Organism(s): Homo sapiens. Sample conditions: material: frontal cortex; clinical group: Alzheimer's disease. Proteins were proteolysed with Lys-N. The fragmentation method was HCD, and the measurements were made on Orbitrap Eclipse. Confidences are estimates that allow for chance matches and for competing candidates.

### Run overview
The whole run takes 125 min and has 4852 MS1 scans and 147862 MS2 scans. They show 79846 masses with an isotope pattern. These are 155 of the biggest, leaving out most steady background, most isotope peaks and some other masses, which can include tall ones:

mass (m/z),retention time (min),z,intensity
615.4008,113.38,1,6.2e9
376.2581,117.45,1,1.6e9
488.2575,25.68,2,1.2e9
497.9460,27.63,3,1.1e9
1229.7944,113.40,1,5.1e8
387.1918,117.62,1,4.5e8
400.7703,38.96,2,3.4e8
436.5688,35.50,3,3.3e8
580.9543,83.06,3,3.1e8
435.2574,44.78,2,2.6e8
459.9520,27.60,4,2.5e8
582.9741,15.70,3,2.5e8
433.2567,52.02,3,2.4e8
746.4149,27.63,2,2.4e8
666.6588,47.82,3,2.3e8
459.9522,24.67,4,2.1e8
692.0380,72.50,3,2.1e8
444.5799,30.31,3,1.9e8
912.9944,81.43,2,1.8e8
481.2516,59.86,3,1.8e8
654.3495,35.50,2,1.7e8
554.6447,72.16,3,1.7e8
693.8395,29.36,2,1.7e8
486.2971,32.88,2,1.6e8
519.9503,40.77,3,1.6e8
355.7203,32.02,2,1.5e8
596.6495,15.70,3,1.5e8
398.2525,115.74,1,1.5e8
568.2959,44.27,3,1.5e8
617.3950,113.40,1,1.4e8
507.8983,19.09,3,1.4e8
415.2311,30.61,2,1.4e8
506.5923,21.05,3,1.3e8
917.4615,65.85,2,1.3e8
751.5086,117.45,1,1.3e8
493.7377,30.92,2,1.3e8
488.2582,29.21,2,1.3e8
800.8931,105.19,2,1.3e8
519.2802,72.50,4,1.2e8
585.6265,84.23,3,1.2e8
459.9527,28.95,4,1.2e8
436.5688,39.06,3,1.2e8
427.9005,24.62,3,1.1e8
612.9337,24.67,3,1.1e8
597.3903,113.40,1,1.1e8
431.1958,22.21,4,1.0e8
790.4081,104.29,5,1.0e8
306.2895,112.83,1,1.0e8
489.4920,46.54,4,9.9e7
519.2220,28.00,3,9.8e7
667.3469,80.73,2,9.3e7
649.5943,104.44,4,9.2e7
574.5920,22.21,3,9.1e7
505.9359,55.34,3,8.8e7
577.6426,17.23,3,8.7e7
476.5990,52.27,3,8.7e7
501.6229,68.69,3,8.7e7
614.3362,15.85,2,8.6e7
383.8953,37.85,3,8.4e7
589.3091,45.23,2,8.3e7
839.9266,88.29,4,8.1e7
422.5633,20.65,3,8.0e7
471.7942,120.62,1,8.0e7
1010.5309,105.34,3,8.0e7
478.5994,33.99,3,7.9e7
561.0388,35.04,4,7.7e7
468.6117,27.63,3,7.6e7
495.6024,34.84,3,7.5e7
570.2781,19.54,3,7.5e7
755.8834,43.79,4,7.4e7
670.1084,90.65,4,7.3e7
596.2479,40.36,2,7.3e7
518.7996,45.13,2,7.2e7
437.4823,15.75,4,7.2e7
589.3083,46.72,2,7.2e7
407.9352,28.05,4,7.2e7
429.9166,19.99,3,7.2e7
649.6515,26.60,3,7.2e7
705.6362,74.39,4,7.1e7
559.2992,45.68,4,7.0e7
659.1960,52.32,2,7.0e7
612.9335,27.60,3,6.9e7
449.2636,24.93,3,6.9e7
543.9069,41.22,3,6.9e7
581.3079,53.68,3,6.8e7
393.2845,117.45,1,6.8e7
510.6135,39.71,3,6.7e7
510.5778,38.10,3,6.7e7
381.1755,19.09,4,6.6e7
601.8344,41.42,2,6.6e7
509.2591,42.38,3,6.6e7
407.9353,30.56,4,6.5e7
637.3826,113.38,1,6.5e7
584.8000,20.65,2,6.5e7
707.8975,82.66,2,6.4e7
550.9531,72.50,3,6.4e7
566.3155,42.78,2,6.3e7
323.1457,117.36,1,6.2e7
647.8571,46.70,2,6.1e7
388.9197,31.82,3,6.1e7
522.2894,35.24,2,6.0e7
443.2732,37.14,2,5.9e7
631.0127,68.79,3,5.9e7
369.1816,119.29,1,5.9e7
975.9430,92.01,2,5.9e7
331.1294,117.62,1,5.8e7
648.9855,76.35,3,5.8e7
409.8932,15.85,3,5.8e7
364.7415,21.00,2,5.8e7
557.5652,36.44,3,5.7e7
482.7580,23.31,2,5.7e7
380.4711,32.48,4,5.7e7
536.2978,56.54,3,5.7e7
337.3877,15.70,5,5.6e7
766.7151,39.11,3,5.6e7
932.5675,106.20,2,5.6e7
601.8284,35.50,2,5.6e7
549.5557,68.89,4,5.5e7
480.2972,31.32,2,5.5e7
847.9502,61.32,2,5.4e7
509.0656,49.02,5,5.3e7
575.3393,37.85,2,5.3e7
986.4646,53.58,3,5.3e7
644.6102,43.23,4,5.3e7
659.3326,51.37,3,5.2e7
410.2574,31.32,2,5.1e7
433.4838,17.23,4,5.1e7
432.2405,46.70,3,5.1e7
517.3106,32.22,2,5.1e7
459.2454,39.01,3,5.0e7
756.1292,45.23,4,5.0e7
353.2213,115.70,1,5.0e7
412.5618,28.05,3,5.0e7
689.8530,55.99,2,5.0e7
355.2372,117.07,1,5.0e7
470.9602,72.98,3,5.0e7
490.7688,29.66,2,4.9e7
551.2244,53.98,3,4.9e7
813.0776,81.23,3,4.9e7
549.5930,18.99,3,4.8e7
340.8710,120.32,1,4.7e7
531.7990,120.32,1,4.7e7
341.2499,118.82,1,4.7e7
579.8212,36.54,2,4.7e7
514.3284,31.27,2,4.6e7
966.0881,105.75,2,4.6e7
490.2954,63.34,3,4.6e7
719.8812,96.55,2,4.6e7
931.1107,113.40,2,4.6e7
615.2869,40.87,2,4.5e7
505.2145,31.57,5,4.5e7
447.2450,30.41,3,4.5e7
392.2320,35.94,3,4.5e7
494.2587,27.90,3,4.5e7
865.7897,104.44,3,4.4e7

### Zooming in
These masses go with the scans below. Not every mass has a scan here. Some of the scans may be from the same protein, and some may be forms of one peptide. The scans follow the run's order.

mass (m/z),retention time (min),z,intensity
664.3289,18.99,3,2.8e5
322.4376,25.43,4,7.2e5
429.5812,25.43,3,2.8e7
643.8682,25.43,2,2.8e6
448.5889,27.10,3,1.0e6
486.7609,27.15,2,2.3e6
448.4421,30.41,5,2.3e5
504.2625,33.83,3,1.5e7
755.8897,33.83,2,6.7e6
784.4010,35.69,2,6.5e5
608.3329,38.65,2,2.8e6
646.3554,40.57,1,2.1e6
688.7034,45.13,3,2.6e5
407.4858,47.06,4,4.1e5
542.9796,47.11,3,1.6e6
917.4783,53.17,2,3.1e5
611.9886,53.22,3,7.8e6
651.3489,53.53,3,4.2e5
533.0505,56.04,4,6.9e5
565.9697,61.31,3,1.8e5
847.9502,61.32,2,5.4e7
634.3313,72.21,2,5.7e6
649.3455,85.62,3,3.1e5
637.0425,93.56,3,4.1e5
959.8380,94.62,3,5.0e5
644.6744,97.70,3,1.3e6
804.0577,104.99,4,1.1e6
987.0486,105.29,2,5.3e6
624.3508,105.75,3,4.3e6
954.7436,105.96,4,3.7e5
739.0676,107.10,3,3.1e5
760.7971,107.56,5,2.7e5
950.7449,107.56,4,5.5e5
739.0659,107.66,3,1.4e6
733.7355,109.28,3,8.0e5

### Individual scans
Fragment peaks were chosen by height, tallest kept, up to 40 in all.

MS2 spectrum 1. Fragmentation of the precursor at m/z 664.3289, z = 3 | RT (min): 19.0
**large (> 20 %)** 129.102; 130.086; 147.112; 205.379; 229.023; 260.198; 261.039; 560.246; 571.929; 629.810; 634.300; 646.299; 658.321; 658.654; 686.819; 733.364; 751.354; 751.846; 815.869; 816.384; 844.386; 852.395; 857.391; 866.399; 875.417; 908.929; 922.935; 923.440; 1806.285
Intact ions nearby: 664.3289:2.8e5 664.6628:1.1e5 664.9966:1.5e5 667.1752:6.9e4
What each peak is:
147.112	y(1) +K
260.198	y(2) +I
733.364	y(6)
629.810	b(11) 2+
686.819	b(12) 2+ +N
751.354	b(13) 2+ +E
815.869	b(14) 2+ +E
866.399	b(15) 2+ +T
922.935	b(16) 2+ +I
129.102	y(1)-H2O
130.086	y(1)-NH3
816.384	y(15)-H2O 2+
857.391	b(15)-H2O 2+
658.321	precursor-H2O 3+
658.654	precursor-NH3 3+
923.440	b(16) 2+ isotope
Rank 1: [+57.0215]-KRGETSGRVDDNEETIK (prob. 20%) / KRGETSGRVDD[+57.0215]NEETIK (prob. 5%) / KRGETSGRVD[+57.0215]DNEETIK (prob. 5%) / KRGE[+57.0215]TSGRVDDNEETIK (prob. 5%)
Localization is not certain.

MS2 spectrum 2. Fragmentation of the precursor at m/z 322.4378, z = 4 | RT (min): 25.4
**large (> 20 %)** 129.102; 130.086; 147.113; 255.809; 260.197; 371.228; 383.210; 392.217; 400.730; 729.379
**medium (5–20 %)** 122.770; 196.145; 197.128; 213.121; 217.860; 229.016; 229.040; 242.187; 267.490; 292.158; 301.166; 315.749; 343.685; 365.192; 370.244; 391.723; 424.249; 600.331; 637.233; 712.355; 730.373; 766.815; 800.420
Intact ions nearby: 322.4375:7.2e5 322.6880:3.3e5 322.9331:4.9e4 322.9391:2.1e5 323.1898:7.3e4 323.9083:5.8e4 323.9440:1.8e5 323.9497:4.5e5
What each peak is:
147.113	y(1) +K
260.197	y(2) +L
242.187	b(2) +KL
600.331	b(5) +KDD
729.379	b(6) +E
365.192	b(6) 2+
129.102	y(1)-H2O
130.086	y(1)-NH3
370.244	y(3)-H2O
371.228	y(3)-NH3
292.158	b(5)-NH3 2+
712.355	b(6)-NH3
Rank 1: KLKDDEVAQLK (prob. 99%)

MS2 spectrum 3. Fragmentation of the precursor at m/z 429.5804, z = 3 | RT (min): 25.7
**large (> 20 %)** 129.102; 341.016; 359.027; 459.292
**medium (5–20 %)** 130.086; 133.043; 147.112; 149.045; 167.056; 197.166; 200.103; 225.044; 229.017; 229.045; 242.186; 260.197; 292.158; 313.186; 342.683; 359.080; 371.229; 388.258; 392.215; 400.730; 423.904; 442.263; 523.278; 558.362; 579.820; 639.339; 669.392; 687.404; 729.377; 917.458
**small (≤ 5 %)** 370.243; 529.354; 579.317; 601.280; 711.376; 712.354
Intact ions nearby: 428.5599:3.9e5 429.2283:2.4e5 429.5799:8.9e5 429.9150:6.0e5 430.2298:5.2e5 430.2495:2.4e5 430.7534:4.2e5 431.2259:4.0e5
The same neutral mass as scan 2, in a different charge state and at about the same time. The peaks in common include scan 2's b(2), b(6), y(1) and y(2).
What each peak is:
147.112	y(1) +K
260.197	y(2) +L
388.258	y(3) +Q
459.292	y(4) +A
558.362	y(5) +V
687.404	y(6) +E
917.458	y(8) +DD
523.278	y(9) 2+ +K
579.820	y(10) 2+ +L
242.186	b(2) +KL
729.377	b(6)
129.102	y(1)-H2O
130.086	y(1)-NH3
370.243	y(3)-H2O
371.229	y(3)-NH3
442.263	y(4)-NH3
669.392	y(6)-H2O
292.158	b(5)-NH3 2+
712.354	b(6)-NH3
423.904	precursor-NH3 3+
313.186	internal-AQL
Rank 1: KLKDDEVAQLK (prob. 99%)

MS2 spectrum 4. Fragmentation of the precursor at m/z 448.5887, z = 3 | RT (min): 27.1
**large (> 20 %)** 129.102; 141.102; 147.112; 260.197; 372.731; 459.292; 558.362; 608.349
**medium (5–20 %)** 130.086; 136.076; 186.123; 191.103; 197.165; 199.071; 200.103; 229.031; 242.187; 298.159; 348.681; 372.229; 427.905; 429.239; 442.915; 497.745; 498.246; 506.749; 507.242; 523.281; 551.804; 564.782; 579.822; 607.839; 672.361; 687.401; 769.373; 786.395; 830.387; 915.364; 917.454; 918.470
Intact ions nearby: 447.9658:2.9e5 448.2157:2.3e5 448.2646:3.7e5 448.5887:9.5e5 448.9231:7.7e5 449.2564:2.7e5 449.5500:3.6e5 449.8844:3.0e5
Relative to scan 2, this peptide measures about 57.02 Da heavier. The peaks in common include scan 2's y(1) and y(2). Shifted by that mass: scan 2's b(6) to 786.395.
What each peak is:
147.112	y(1) +K
260.197	y(2) +L
459.292	y(4) +AQ
558.362	y(5) +V
687.401	y(6) +E
917.454	y(8) +DD
523.281	y(9) 2+ +K
579.822	y(10) 2+ +L
186.123	b(1) +[+57.0215]-K
786.395	b(6)
129.102	y(1)-H2O
130.086	y(1)-NH3
242.187	y(2)-H2O
141.102	b(2)-H2O 2+
769.373	b(6)-NH3
442.915	precursor-NH3 3+
200.103	internal-AQ
Rank 1: [+57.0215]-KLKDDEVAQLK (prob. 75%) / K[+57.0215]LKDDEVAQLK (prob. 15%)
Localization is not certain.

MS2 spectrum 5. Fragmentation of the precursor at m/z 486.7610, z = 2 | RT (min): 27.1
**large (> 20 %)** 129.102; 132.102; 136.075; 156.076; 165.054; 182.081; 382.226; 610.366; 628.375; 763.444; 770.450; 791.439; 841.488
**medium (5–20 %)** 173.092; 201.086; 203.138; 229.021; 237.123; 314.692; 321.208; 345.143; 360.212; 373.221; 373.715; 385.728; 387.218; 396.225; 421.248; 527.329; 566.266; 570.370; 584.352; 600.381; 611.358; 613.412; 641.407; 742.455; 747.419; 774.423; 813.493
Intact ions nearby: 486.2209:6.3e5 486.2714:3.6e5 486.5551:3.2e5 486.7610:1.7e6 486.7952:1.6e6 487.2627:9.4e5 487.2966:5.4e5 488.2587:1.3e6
What each peak is:
182.081	y(1) +Y
345.143	y(2) +Y
527.329	b(4)
628.375	b(5) +T
314.692	b(5) 2+
791.439	b(6) +Y
396.225	b(6) 2+
610.366	b(5)-H2O
387.218	b(6)-H2O 2+
600.381	a(5)
763.444	a(6)
136.075	immonium Y
Rank 1: KRLETYY (prob. 50%)
Probable co-eluting peptide: KRITAAEAL (2+), giving y(1) 132.102, y(2) 203.138, b(5) 570.370, b(6) 641.407, b(7) 770.450, b(8) 841.488

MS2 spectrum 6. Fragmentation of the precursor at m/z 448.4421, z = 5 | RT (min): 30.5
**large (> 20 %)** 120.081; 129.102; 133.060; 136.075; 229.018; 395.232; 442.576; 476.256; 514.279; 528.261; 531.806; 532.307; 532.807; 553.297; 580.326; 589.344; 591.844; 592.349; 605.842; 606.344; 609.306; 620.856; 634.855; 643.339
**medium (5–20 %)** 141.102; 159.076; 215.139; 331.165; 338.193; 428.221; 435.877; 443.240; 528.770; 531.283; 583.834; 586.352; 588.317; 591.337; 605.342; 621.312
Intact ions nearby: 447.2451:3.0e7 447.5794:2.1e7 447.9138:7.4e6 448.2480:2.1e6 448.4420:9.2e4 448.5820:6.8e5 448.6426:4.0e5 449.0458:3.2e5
What each peak is:
528.261	y(10) 2+
621.312	y(12) 2+ +SV
331.165	b(3) +KSD
428.221	b(4) +P
592.349	b(12) 2+
395.232	b(12) 3+
583.834	b(12)-NH3 2+
Rank 1: KSDPGKTGLLSVAEGKESRHAA (prob. 60%)

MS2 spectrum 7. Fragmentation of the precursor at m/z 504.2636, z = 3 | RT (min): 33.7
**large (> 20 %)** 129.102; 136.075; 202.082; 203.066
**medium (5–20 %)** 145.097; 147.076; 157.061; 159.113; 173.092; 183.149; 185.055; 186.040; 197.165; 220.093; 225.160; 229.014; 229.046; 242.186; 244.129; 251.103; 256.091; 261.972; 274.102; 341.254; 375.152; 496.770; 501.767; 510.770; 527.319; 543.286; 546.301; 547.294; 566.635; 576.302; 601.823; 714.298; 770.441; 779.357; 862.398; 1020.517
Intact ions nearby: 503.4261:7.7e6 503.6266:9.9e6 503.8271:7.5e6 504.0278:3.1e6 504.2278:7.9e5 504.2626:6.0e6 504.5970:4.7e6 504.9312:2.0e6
What each peak is:
220.093	y(2) +NS
242.186	b(2) +KI
341.254	b(3) +V
527.319	b(5) +AD
770.441	b(7) +KD
510.770	b(9) 2+ +YS
202.082	y(2)-H2O
203.066	y(2)-NH3
274.102	y(3)-NH3
375.152	y(4)-NH3
225.160	b(2)-NH3
501.767	b(9)-H2O 2+
601.823	b(11)-H2O 2+
136.075	immonium Y
Rank 1: KIVADKDYSVTANS (prob. 90%)

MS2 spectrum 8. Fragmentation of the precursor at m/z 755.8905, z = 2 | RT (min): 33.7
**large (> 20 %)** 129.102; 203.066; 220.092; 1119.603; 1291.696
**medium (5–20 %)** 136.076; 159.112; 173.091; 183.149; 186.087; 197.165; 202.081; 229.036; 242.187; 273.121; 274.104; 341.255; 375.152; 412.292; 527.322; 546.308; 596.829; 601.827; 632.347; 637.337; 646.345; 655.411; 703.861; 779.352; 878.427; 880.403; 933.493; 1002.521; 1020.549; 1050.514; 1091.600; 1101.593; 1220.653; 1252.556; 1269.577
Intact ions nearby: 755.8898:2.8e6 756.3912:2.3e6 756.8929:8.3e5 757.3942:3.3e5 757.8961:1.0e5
Same neutral mass as scan 7, in a different charge state and at about the same time. Recurring here: that scan's b(2), b(3), b(5) and y(2).
What each peak is:
220.092	y(2) +NS
1269.577	y(12)
242.187	b(2) +KI
341.255	b(3) +V
412.292	b(4) +A
527.322	b(5) +D
655.411	b(6) +K
933.493	b(8) +DY
1020.549	b(9) +S
1119.603	b(10) +V
1220.653	b(11) +T
1291.696	b(12) +A
646.345	b(12) 2+
202.081	y(2)-H2O
203.066	y(2)-NH3
273.121	y(3)-H2O
274.104	y(3)-NH3
375.152	y(4)-NH3
1252.556	y(12)-NH3
1002.521	b(9)-H2O
1101.593	b(10)-H2O
601.827	b(11)-H2O 2+
637.337	b(12)-H2O 2+
173.091	internal-TA
186.087	internal-AN
136.076	immonium Y
Rank 1: KIVADKDYSVTANS (prob. 99%)

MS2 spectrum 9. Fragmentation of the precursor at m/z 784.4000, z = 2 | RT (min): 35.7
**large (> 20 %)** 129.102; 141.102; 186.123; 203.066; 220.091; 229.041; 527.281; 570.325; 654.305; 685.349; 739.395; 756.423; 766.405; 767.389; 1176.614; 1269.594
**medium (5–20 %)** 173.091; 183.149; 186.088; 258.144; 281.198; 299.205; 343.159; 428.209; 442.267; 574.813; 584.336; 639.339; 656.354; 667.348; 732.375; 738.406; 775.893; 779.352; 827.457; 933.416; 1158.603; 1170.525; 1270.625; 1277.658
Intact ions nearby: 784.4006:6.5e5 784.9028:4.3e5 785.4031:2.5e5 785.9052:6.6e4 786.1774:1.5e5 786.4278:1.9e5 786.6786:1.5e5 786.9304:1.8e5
What each peak is:
220.091	y(2) +NS
1170.525	y(11)
1269.594	y(12) +V
186.123	b(1) +[+57.0215]-K
299.205	b(2) +I
584.336	b(5) +VAD
827.457	b(7) +KD
1176.614	b(10) +YSV
1277.658	b(11) +T
639.339	b(11) 2+
203.066	y(2)-NH3
281.198	b(2)-H2O
1158.603	b(10)-H2O
775.893	precursor-NH3 2+
Rank 1: [+57.0215]-KIVADKDYSVTANS (prob. 45%) / K[+57.0215]IVADKDYSVTANS (prob. 40%)
Localization is not certain.

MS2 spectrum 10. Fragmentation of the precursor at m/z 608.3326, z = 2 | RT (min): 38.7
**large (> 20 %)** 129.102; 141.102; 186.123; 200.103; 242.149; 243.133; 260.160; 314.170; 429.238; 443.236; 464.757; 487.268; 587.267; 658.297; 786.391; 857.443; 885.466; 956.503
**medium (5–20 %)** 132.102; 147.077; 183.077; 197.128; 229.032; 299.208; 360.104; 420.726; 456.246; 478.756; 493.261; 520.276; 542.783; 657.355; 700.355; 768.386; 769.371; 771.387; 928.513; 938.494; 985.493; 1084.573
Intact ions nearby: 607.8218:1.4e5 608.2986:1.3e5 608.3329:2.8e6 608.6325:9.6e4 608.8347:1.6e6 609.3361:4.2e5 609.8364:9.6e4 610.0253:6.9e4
What each peak is:
132.102	y(1) +L
260.160	y(2) +Q
186.123	b(1) +[+57.0215]-K
299.208	b(2) +L
657.355	b(5) +KDD
786.391	b(6) +E
885.466	b(7) +V
443.236	b(7) 2+
956.503	b(8) +A
478.756	b(8) 2+
542.783	b(9) 2+ +Q
242.149	y(2)-H2O
243.133	y(2)-NH3
314.170	y(3)-NH3
768.386	b(6)-H2O
769.371	b(6)-NH3
938.494	b(8)-H2O
928.513	a(8)
200.103	internal-AQ
360.104	internal-DDE
Rank 1: [+57.0215]-KLKDDEVAQL (prob. 50%) / K[+57.0215]LKDDEVAQL (prob. 35%)
Localization is not certain.

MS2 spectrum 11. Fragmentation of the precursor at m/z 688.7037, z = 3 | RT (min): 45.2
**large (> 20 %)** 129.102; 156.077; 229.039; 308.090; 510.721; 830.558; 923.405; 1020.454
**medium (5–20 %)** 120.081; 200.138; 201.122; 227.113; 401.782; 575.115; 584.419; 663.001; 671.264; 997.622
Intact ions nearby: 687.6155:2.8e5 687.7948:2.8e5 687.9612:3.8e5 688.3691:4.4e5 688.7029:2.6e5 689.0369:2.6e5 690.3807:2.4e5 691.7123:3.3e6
What each peak is:
308.090	y(2) +C[+57.0215]E
923.405	y(9)
1020.454	y(10) +P
510.721	y(10) 2+
584.419	b(5)
830.558	b(7) +FV
120.081	immonium F
Rank 1: KTKIIFVVGGPGSGKGTQC[+57.0215]E selected as M+1 (prob. 90%)

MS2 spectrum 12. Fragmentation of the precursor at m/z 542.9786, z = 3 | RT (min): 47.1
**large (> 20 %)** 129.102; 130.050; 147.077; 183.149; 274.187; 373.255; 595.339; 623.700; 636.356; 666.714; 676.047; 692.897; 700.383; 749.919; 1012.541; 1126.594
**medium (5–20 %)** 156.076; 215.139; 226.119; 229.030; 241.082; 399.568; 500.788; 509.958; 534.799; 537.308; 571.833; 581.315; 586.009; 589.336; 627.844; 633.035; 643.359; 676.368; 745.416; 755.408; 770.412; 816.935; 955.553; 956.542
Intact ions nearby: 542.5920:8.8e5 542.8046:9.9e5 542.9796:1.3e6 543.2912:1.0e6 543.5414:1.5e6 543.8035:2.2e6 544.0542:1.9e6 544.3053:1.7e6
What each peak is:
274.187	y(2) +RV
373.255	y(3) +V
571.833	y(11) 2+
636.356	y(12) 2+ +E
692.897	y(13) 2+ +L
749.919	y(14) 2+ +N
627.844	b(12) 2+
226.119	b(2)-NH3
537.308	precursor-NH3 3+
Rank 1: KNLELAAVRGSDVRV (prob. 90%)

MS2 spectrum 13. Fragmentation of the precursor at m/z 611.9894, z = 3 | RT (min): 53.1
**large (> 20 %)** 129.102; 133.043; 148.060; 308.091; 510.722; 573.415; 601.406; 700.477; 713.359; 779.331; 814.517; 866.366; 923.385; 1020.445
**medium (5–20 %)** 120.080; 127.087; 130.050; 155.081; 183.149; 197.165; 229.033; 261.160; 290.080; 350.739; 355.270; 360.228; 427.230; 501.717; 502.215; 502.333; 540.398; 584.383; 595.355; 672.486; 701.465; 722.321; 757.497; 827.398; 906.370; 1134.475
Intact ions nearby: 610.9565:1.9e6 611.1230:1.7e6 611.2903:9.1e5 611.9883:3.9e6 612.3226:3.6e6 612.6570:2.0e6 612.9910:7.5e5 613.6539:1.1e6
What each peak is:
148.060	y(1) +E
308.091	y(2) +C[+57.0215]
722.321	y(6)
779.331	y(7) +G
866.366	y(8) +S
923.385	y(9) +G
1020.445	y(10) +P
510.722	y(10) 2+
1134.475	y(12) +GG
355.270	b(3) +KII
502.333	b(4) +F
601.406	b(5) +V
700.477	b(6) +V
350.739	b(6) 2+
757.497	b(7) +G
814.517	b(8) +G
130.050	y(1)-H2O
290.080	y(2)-H2O
906.370	y(9)-NH3
501.717	y(10)-H2O 2+
502.215	y(10)-NH3 2+
584.383	b(5)-NH3
573.415	a(5)
127.087	internal-GP-CO
155.081	internal-GP
261.160	internal-IF
360.228	internal-IFV
427.230	internal-PGSGK
120.080	immonium F
133.043	immonium C(cam)
Rank 1: KIIFVVGGPGSGKGTQC[+57.0215]E (prob. 99%)

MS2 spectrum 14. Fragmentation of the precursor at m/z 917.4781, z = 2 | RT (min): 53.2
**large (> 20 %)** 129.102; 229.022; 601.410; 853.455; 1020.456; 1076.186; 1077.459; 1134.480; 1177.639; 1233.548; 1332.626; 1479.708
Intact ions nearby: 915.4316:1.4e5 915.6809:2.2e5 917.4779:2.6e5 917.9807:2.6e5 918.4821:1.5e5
Same neutral mass as scan 13, in a different charge state and at about the same time. Recurring here: scan 13's b(5), y(10) and y(12).
What each peak is:
1020.456	y(10)
1077.459	y(11) +G
1134.480	y(12) +G
1233.548	y(13) +V
1332.626	y(14) +V
1479.708	y(15) +F
601.410	b(5)
Rank 1: KIIFVVGGPGSGKGTQC[+57.0215]E (prob. 90%)

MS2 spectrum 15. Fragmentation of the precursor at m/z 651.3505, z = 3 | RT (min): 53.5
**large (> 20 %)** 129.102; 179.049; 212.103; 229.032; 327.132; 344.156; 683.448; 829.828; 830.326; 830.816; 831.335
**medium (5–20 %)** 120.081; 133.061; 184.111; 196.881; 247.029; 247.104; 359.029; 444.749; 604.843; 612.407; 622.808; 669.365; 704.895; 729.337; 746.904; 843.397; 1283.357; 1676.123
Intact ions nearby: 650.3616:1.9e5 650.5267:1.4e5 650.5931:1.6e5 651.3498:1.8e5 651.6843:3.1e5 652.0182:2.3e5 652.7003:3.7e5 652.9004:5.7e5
What each peak is:
133.061	y(1) +N
247.104	y(2) +N
344.156	y(3) +P
612.407	b(5)
683.448	b(6) +A
604.843	b(11) 2+
669.365	b(12) 2+ +E
704.895	b(13) 2+ +A
327.132	y(3)-NH3
746.904	b(14)-NH3 2+
Rank 1: KEKLIAPVAEEEATVPNN (prob. 90%)

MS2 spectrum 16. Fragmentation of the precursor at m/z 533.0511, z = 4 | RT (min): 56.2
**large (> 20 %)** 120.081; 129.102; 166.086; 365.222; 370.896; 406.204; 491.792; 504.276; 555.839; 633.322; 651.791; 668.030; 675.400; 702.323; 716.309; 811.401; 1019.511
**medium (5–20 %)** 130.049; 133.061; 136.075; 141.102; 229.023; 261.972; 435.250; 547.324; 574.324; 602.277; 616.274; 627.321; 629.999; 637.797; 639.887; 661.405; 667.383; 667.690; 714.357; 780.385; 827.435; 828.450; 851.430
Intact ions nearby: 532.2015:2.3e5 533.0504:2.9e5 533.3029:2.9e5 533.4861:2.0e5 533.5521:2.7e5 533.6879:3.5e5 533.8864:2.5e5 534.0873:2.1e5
What each peak is:
504.276	y(4)
633.322	y(5) +E
780.385	y(6) +F
851.430	y(7) +A
1019.511	y(9) +PA
629.999	y(16) 3+
667.690	y(17) 3+ +I
555.839	b(9) 2+
370.896	b(9) 3+
639.887	b(11) 2+ +PA
675.400	b(12) 2+ +A
130.049	y(1)-H2O
602.277	y(11)-H2O 2+
547.324	b(9)-NH3 2+
120.081	immonium F
668.030	y(17) 3+ isotope
Rank 1: KIQLLRRSDPAAFESRLE (prob. 90%)

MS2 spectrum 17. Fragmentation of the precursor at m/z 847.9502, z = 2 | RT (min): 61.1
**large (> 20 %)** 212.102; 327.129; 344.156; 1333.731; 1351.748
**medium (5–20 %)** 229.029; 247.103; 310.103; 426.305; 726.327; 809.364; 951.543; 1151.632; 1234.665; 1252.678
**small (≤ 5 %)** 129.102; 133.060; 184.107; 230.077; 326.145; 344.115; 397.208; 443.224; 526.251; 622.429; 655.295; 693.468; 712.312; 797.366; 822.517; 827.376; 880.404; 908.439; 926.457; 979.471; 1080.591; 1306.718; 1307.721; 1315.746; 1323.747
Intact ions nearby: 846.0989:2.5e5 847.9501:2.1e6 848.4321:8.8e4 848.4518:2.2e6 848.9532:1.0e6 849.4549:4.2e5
Compared with scan 15, this peptide measures about 257.14 Da lighter. Shared peaks include that scan's y(1), y(2) and y(3). Shifted by that mass: scan 15's b(6) to 426.305 (b(4) here).
What each peak is:
133.060	y(1) +N
247.103	y(2) +N
344.156	y(3) +P
443.224	y(4) +V
426.305	b(4)
622.429	b(6) +PV
693.468	b(7) +A
822.517	b(8) +E
951.543	b(9) +E
1080.591	b(10) +E
1151.632	b(11) +A
1252.678	b(12) +T
1351.748	b(13) +V
230.077	y(2)-NH3
326.145	y(3)-H2O
327.129	y(3)-NH3
1234.665	b(12)-H2O
1333.731	b(13)-H2O
1323.747	a(13)
184.107	internal-PN-CO
212.102	internal-PN
397.208	internal-PVAE
526.251	internal-PVAEE
655.295	internal-PVAEEE
Rank 1: KLIAPVAEEEATVPNN (prob. 99%)

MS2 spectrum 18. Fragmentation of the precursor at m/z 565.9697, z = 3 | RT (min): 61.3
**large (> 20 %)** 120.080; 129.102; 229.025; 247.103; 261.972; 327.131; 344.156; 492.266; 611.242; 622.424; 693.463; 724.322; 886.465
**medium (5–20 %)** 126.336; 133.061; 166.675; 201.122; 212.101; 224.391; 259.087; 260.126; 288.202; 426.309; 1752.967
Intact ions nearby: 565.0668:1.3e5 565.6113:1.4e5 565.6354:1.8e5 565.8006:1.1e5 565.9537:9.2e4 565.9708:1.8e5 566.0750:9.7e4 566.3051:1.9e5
What each peak is:
133.061	y(1) +N
247.103	y(2) +N
344.156	y(3) +P
426.309	b(4)
622.424	b(6) +PV
693.463	b(7) +A
327.131	y(3)-NH3
Rank 1: KLIAPVAEEEATVPNN selected as M+1 (prob. 90%)

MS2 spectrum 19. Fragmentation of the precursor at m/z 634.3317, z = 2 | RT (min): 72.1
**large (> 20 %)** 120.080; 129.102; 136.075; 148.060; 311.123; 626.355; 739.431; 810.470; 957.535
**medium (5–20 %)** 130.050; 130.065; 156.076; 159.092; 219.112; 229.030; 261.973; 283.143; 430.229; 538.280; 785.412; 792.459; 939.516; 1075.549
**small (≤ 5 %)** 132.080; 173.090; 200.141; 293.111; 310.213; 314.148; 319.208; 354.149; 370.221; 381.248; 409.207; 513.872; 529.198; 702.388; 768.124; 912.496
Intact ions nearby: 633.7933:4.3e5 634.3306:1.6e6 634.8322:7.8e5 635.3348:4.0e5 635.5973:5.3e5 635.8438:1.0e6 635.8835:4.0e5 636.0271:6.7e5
What each peak is:
148.060	y(1) +E
311.123	y(2) +Y
200.141	b(2) +KA
430.229	b(4) +TE
626.355	b(6) +PV
739.431	b(7) +I
370.221	b(7) 2+
810.470	b(8) +A
957.535	b(9) +F
130.050	y(1)-H2O
293.111	y(2)-H2O
792.459	b(8)-H2O
939.516	b(9)-H2O
173.090	internal-AT
219.112	internal-AF
310.213	internal-PVI
381.248	internal-PVIA
120.080	immonium F
136.075	immonium Y
Rank 1: KATEPVIAFYE (prob. 99%)

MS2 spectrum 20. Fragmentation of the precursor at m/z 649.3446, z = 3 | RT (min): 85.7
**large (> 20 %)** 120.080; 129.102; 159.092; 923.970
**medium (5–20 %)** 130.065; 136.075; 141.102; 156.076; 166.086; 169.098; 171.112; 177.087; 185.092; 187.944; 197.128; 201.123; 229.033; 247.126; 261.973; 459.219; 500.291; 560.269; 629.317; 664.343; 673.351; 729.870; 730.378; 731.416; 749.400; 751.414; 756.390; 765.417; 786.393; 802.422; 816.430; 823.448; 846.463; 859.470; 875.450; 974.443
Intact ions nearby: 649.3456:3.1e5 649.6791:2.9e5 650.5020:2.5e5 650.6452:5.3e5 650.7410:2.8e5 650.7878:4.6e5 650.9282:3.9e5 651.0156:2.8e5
What each peak is:
247.126	y(2) +DL
731.416	y(6)
859.470	y(7) +Q
459.219	b(4)
560.269	b(5) +T
673.351	b(6) +L
974.443	b(8) +WD
729.870	b(12) 2+
786.393	b(13) 2+ +L
159.092	immonium W
730.378	b(12) 2+ isotope
Rank 1: KSAD[+57.0215]TLWDIQKDLKDL (prob. 60%) / [+57.0215]-KSADTLWDIQKDLKDL (prob. 10%)
Localization is not certain.

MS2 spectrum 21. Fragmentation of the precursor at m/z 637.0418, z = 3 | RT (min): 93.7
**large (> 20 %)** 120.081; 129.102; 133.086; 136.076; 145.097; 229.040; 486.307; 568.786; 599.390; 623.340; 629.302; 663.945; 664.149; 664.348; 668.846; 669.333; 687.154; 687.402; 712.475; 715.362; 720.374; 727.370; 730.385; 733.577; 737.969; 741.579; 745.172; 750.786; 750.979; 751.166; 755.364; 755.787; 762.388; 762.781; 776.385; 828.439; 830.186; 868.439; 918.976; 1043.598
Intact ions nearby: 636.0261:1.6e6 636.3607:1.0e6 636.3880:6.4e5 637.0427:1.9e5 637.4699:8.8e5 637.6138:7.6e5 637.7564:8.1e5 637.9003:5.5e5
What each peak is:
486.307	y(4)
599.390	y(5) +L
712.475	y(6) +L
715.362	b(6)
828.439	b(7) +I
Rank 1: KEENTIILQQLLPLRT (prob. 90%)

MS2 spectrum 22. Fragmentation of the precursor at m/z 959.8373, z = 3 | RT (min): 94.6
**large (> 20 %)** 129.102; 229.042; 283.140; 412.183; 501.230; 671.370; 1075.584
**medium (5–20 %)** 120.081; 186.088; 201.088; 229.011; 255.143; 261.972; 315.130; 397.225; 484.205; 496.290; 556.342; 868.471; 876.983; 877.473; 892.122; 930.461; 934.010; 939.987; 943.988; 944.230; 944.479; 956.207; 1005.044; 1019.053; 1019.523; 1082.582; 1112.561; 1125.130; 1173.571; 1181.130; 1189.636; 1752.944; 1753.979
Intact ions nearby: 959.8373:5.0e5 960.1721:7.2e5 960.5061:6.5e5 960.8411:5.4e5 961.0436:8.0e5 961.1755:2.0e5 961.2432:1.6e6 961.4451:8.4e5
What each peak is:
501.230	y(5)
556.342	b(5)
671.370	b(6) +D
1112.561	b(10)
1752.944	b(16)
876.983	b(16) 2+
201.088	y(2)-H2O
484.205	y(5)-NH3
868.471	b(16)-NH3 2+
283.140	internal-PGQ
315.130	internal-GQE
397.225	internal-LPW
412.183	internal-EPGQ
496.290	internal-PWIV
Rank 1: KSVQIDPSEQKTLANLPWIVEPGQEA (prob. 60%)

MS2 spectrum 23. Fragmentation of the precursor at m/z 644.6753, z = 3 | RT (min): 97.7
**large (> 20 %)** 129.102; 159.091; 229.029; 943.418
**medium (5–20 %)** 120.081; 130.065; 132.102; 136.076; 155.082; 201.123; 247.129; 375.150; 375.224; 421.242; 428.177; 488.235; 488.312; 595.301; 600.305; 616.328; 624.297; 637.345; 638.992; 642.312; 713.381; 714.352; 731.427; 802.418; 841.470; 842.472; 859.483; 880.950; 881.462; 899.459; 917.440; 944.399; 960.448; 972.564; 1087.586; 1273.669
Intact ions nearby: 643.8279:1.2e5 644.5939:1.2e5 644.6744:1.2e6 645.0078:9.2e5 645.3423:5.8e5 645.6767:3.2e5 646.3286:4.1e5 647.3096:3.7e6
What each peak is:
132.102	y(1) +L
247.129	y(2) +D
375.224	y(3) +K
488.312	y(4) +L
731.427	y(6) +KD
859.483	y(7) +Q
972.564	y(8) +I
1087.586	y(9) +D
1273.669	y(10) +W
637.345	y(10) 2+
880.950	y(15) 2+
960.448	b(8)
841.470	y(7)-H2O
842.472	y(7)-NH3
421.242	y(7)-H2O 2+
428.177	b(4)-NH3
642.312	b(6)-NH3
943.418	b(8)-NH3
714.352	b(12)-NH3 2+
638.992	precursor-NH3 3+
375.150	internal-SADT
159.091	immonium W
Rank 1: [+43.0058]-KSADTLWDIQKDLKDL (prob. 85%)

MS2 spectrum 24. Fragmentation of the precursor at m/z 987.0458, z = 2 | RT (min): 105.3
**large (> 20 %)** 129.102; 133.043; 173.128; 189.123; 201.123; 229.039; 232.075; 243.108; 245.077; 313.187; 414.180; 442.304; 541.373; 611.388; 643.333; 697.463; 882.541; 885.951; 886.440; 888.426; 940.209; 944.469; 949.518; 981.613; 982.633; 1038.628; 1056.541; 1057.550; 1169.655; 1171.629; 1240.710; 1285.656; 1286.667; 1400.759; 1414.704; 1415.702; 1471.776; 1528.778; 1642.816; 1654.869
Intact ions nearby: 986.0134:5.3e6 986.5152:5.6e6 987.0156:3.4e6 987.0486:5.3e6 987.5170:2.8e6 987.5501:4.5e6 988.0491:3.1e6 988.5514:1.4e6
What each peak is:
189.123	y(2) +LG
442.304	b(4)
541.373	b(5) +V
697.463	b(7) +GV
882.541	b(9) +GQ
981.613	b(10) +V
1038.628	b(11) +G
1169.655	b(12) +M
1240.710	b(13) +A
1400.759	b(14) +C[+57.0215]
1471.776	b(15) +A
1414.704	y(15)-H2O
1415.702	y(15)-NH3
1654.869	b(17)-NH3
173.128	internal-TV-CO
201.123	internal-TV
232.075	internal-AC[+57.0215]
313.187	internal-VGVG
133.043	immonium C(cam)
Rank 1: KITVVGVGQVGMAC[+57.0215]AISILG (prob. 99%)

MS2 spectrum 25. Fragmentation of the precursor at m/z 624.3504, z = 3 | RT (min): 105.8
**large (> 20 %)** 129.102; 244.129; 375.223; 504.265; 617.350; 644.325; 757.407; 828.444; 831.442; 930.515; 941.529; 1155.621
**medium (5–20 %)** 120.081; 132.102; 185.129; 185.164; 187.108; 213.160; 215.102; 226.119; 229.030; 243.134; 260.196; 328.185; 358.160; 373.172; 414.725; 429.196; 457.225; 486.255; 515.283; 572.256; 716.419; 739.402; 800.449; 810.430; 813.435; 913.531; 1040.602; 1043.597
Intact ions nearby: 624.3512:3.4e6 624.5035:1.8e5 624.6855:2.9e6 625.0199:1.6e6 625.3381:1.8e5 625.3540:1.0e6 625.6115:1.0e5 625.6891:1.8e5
What each peak is:
132.102	y(1) +L
260.196	y(2) +K
375.223	y(3) +D
504.265	y(4) +E
617.350	y(5) +L
716.419	y(6) +V
831.442	y(7) +D
930.515	y(8) +V
1043.597	y(9) +L
515.283	b(5)
644.325	b(6) +E
757.407	b(7) +L
828.444	b(8) +A
414.725	b(8) 2+
941.529	b(9) +L
1040.602	b(10) +V
1155.621	b(11) +D
486.255	y(4)-H2O
813.435	y(7)-H2O
739.402	b(7)-H2O
810.430	b(8)-H2O
800.449	a(8)
913.531	a(9)
185.129	internal-LA
185.164	internal-LV-CO
187.108	internal-VD-CO
213.160	internal-LV
215.102	internal-VD
243.134	internal-EL
244.129	internal-DK
328.185	internal-LVD
358.160	internal-DEL
373.172	internal-EDK
429.196	internal-LADE
Rank 1: KSLADELALVDVLEDKL (prob. 99%)

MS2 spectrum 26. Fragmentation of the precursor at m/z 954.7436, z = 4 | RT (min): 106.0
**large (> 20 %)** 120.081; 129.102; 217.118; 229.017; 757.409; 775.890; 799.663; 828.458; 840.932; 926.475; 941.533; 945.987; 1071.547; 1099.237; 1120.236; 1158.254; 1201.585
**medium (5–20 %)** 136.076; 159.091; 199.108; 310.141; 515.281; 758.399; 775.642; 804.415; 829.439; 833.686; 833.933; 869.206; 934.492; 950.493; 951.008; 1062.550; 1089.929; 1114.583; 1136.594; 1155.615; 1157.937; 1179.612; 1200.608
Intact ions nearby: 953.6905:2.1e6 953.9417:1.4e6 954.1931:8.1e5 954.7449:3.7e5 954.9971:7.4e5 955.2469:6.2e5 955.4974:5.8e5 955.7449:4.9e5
Against scan 25, the neutral mass is about 1944.92 Da heavier. The peaks in common include that scan's b(5), b(7), b(8), b(9) and b(11).
What each peak is:
217.118	y(2) +TP
515.281	b(5)
757.409	b(7) +EL
828.458	b(8) +A
941.533	b(9) +L
1155.615	b(11) +VD
1120.236	b(30) 3+
1157.937	b(31) 3+ +L
1200.608	b(32) 3+ +Q
199.108	b(2)-NH3
950.493	precursor-NH3 4+
120.081	immonium F
Rank 1: KSLADELALVDVLEDKLKGEM[+15.9949]M[+15.9949]DLQHGSLFLQTP (prob. 60%)

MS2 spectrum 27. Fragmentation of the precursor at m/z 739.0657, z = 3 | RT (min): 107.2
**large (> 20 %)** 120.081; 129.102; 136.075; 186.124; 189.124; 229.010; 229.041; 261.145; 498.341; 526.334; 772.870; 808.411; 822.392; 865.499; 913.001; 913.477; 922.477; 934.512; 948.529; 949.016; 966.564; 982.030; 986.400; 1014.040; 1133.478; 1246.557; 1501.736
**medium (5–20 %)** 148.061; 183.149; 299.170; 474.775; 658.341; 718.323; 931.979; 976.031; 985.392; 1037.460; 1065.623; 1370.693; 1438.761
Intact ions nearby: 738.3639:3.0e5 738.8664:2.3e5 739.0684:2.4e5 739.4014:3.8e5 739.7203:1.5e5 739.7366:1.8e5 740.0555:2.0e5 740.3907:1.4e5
What each peak is:
189.124	y(2) +VA
1037.460	y(9)
186.124	b(2) +KG
526.334	b(5) +QLV
966.564	b(9)
1065.623	b(10) +V
913.001	b(16) 2+
948.529	b(17) 2+ +A
1014.040	b(18) 2+ +M
474.775	b(9)-H2O 2+
498.341	a(5)
299.170	internal-GQL
Rank 1: KGQLVPLETVLDM[+15.9949]LRDAMVA (prob. 90%)

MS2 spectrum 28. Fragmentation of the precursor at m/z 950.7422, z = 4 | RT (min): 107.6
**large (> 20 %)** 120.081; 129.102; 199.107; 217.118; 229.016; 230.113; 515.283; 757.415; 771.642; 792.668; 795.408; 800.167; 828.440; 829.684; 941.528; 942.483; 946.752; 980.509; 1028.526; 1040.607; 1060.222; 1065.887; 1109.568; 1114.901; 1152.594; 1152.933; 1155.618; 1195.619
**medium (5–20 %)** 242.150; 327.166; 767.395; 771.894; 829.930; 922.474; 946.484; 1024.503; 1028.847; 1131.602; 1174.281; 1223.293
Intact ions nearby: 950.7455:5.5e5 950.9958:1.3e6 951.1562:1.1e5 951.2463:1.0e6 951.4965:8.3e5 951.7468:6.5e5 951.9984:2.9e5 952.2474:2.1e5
What each peak is:
217.118	y(2) +TP
1152.594	y(20) 2+
1195.619	y(32) 3+
515.283	b(5)
757.415	b(7) +EL
828.440	b(8) +A
941.528	b(9) +L
1040.607	b(10) +V
1155.618	b(11) +D
1065.887	b(29) 3+
1114.901	b(30) 3+ +F
327.166	y(3)-H2O
1109.568	y(10)-H2O
199.107	b(2)-NH3
946.484	precursor-NH3 4+
230.113	internal-QT
242.150	internal-LQ
120.081	immonium F
Rank 1: KSLADELALVDVLEDKLKGEMM[+15.9949]DLQHGSLFLQTP (prob. 45%) / KSLADELALVDVLEDKLKGEM[+15.9949]MDLQHGSLFLQTP (prob. 45%)
Localization is not certain.

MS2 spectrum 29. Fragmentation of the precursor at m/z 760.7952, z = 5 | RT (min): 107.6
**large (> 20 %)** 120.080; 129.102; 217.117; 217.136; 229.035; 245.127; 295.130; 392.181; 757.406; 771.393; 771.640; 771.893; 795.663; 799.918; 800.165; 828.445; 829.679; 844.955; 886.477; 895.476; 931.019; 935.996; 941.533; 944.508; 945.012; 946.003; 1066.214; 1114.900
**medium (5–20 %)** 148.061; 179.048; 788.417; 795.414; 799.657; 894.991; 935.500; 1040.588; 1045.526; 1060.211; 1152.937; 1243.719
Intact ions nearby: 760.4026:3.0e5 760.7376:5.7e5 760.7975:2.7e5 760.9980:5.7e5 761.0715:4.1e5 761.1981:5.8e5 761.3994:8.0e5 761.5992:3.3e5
What each peak is:
217.117	y(2) +TP
757.406	b(7)
828.445	b(8) +A
941.533	b(9) +L
1040.588	b(10) +V
1114.900	b(30) 3+
788.417	y(7)-NH3
120.080	immonium F
Rank 1: KSLADELALVDVLEDKLKGEM[+15.9949]MDLQHGSLFLQTP (prob. 30%) / KSLADELALVDVLEDKLKGEMM[+15.9949]DLQHGSLFLQTP (prob. 30%)
Localization is not certain.

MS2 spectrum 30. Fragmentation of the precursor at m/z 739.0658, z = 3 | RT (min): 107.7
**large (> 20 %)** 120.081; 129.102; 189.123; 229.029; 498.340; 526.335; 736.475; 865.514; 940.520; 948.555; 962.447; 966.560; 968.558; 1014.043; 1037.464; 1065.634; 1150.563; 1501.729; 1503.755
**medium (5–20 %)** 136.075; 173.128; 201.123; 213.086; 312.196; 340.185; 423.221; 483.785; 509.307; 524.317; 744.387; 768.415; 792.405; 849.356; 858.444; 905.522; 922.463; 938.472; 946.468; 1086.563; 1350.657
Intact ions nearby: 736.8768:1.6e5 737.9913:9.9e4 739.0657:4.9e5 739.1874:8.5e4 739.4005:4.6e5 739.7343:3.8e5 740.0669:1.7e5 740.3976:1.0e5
Same precursor as scan 27. A modification may sit on another residue here, which would move the fragments between the two sites. The peaks in common include that scan's b(5), b(9), b(10), b(18) 2+, y(2) and y(9).
What each peak is:
189.123	y(2) +VA
922.463	y(8)
1037.464	y(9) +D
1150.563	y(10) +L
1350.657	y(12) +TV
526.335	b(5)
312.196	b(6) 2+ +P
736.475	b(7) +L
865.514	b(8) +E
966.560	b(9) +T
483.785	b(9) 2+
1065.634	b(10) +V
940.520	b(17) 2+
1014.043	b(18) 2+ +M[+15.9949]
1086.563	y(10)-CH4SO
509.307	b(5)-NH3
948.555	b(9)-H2O
524.317	b(10)-H2O 2+
498.340	a(5)
173.128	internal-TV-CO
201.123	internal-TV
340.185	internal-PLE
Rank 1: KGQLVPLETVLDMLRDAM[+15.9949]VA (prob. 95%)

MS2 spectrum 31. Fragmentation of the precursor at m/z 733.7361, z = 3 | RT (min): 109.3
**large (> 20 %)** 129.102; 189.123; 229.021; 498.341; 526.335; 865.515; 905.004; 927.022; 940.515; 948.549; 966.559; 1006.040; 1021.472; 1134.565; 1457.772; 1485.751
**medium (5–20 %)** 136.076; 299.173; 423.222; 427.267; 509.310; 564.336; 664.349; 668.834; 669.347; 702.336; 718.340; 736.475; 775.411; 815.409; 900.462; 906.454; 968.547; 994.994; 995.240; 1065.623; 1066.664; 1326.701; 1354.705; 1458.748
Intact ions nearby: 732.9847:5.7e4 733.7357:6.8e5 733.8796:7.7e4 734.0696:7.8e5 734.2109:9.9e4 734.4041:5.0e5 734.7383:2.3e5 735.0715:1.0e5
Relative to scan 27, the neutral mass is about 15.99 Da lighter. Shared peaks include scan 27's b(5), b(9), b(10) and y(2). Shifted by that mass, divided by the ion's charge: that scan's b(16) 2+ to 905.004, b(17) 2+ to 940.515, b(18) 2+ to 1006.040, y(9) to 1021.472.
What each peak is:
189.123	y(2) +VA
775.411	y(7)
906.454	y(8) +M
1021.472	y(9) +D
1134.565	y(10) +L
427.267	b(4)
526.335	b(5) +V
736.475	b(7) +PL
865.515	b(8) +E
966.559	b(9) +T
1065.623	b(10) +V
905.004	b(16) 2+
940.515	b(17) 2+ +A
1006.040	b(18) 2+ +M
509.310	b(5)-NH3
948.549	b(9)-H2O
498.341	a(5)
299.173	internal-GQL
Rank 1: KGQLVPLETVLDMLRDAMVA (prob. 99%)

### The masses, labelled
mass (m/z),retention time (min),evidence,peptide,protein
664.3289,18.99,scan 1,[+57.0215]-KRGETSGRVDDNEETIK (only a guess),"AK1, if the peptide is right"
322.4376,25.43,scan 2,KLKDDEVAQLK,LDHB
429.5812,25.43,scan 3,KLKDDEVAQLK,LDHB
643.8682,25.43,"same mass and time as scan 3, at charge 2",KLKDDEVAQLK,LDHB
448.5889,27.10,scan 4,[+57.0215]-KLKDDEVAQLK (site uncertain),LDHB
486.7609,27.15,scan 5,KRLETYY (uncertain),"AK1, if the peptide is right"
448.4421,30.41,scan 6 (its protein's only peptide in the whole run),KSDPGKTGLLSVAEGKESRHAA (uncertain),"ARHGAP32, if the peptide is right (rests on one peptide)"
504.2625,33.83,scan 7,KIVADKDYSVTANS,LDHB
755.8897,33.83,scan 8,KIVADKDYSVTANS,LDHB
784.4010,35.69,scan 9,[+57.0215]-KIVADKDYSVTANS (site uncertain),LDHB
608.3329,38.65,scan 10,[+57.0215]-KLKDDEVAQL (site uncertain),LDHB
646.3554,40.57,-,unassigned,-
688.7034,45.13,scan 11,KTKIIFVVGGPGSGKGTQC[+57.0215]E selected as M+1,AK1
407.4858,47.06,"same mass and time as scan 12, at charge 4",KNLELAAVRGSDVRV,MECR
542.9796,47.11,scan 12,KNLELAAVRGSDVRV,MECR
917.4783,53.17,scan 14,KIIFVVGGPGSGKGTQC[+57.0215]E,AK1
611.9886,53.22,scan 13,KIIFVVGGPGSGKGTQC[+57.0215]E,AK1
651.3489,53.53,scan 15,KEKLIAPVAEEEATVPNN,LDHB
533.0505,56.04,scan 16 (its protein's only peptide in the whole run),KIQLLRRSDPAAFESRLE,ATPAF1 (rests on one peptide)
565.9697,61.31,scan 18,KLIAPVAEEEATVPNN selected as M+1,LDHB
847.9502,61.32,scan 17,KLIAPVAEEEATVPNN,LDHB
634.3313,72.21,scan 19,KATEPVIAFYE,AK1
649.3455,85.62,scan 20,KSAD[+57.0215]TLWDIQKDLKDL (uncertain),"LDHB, if the peptide is right"
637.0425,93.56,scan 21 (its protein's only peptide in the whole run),KEENTIILQQLLPLRT,NLN (rests on one peptide)
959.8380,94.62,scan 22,KSVQIDPSEQKTLANLPWIVEPGQEA (uncertain),"ANKS1B (or a close relative), if the peptide is right"
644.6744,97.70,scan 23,[+43.0058]-KSADTLWDIQKDLKDL,LDHB
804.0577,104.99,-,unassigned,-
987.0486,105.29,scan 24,KITVVGVGQVGMAC[+57.0215]AISILG,LDHB
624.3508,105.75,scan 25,KSLADELALVDVLEDKL,LDHB
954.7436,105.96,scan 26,KSLADELALVDVLEDKLKGEM[+15.9949]M[+15.9949]DLQHGSLFLQTP (uncertain),"LDHB, if the peptide is right"
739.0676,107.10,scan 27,KGQLVPLETVLDM[+15.9949]LRDAMVA,AK1
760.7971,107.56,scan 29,KSLADELALVDVLEDKLKGEM[+15.9949]MDLQHGSLFLQTP (only a guess),"LDHB, if the peptide is right"
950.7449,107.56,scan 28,KSLADELALVDVLEDKLKGEMM[+15.9949]DLQHGSLFLQTP (site uncertain),LDHB
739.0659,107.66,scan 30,KGQLVPLETVLDMLRDAM[+15.9949]VA,AK1
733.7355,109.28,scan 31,KGQLVPLETVLDMLRDAMVA,AK1

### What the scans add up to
- Scans 2, 3, 4, 7, 8, 9, 10, 15, 17, 18, 23, 24, 25 and 28: 9 peptides of L-lactate dehydrogenase B chain (LDHB, P07195). These scans cover residues 5-90 and 308-334 of its 334 residues. Scans 20, 26 and 29 may belong here too.
- Scans 11, 13, 14, 19, 27, 30 and 31: 4 peptides of Adenylate kinase isoenzyme 1 (AK1, P00568). These scans cover residues 7-26, 63-82 and 155-165 of its 194 residues. Scans 1 and 5 may belong here too.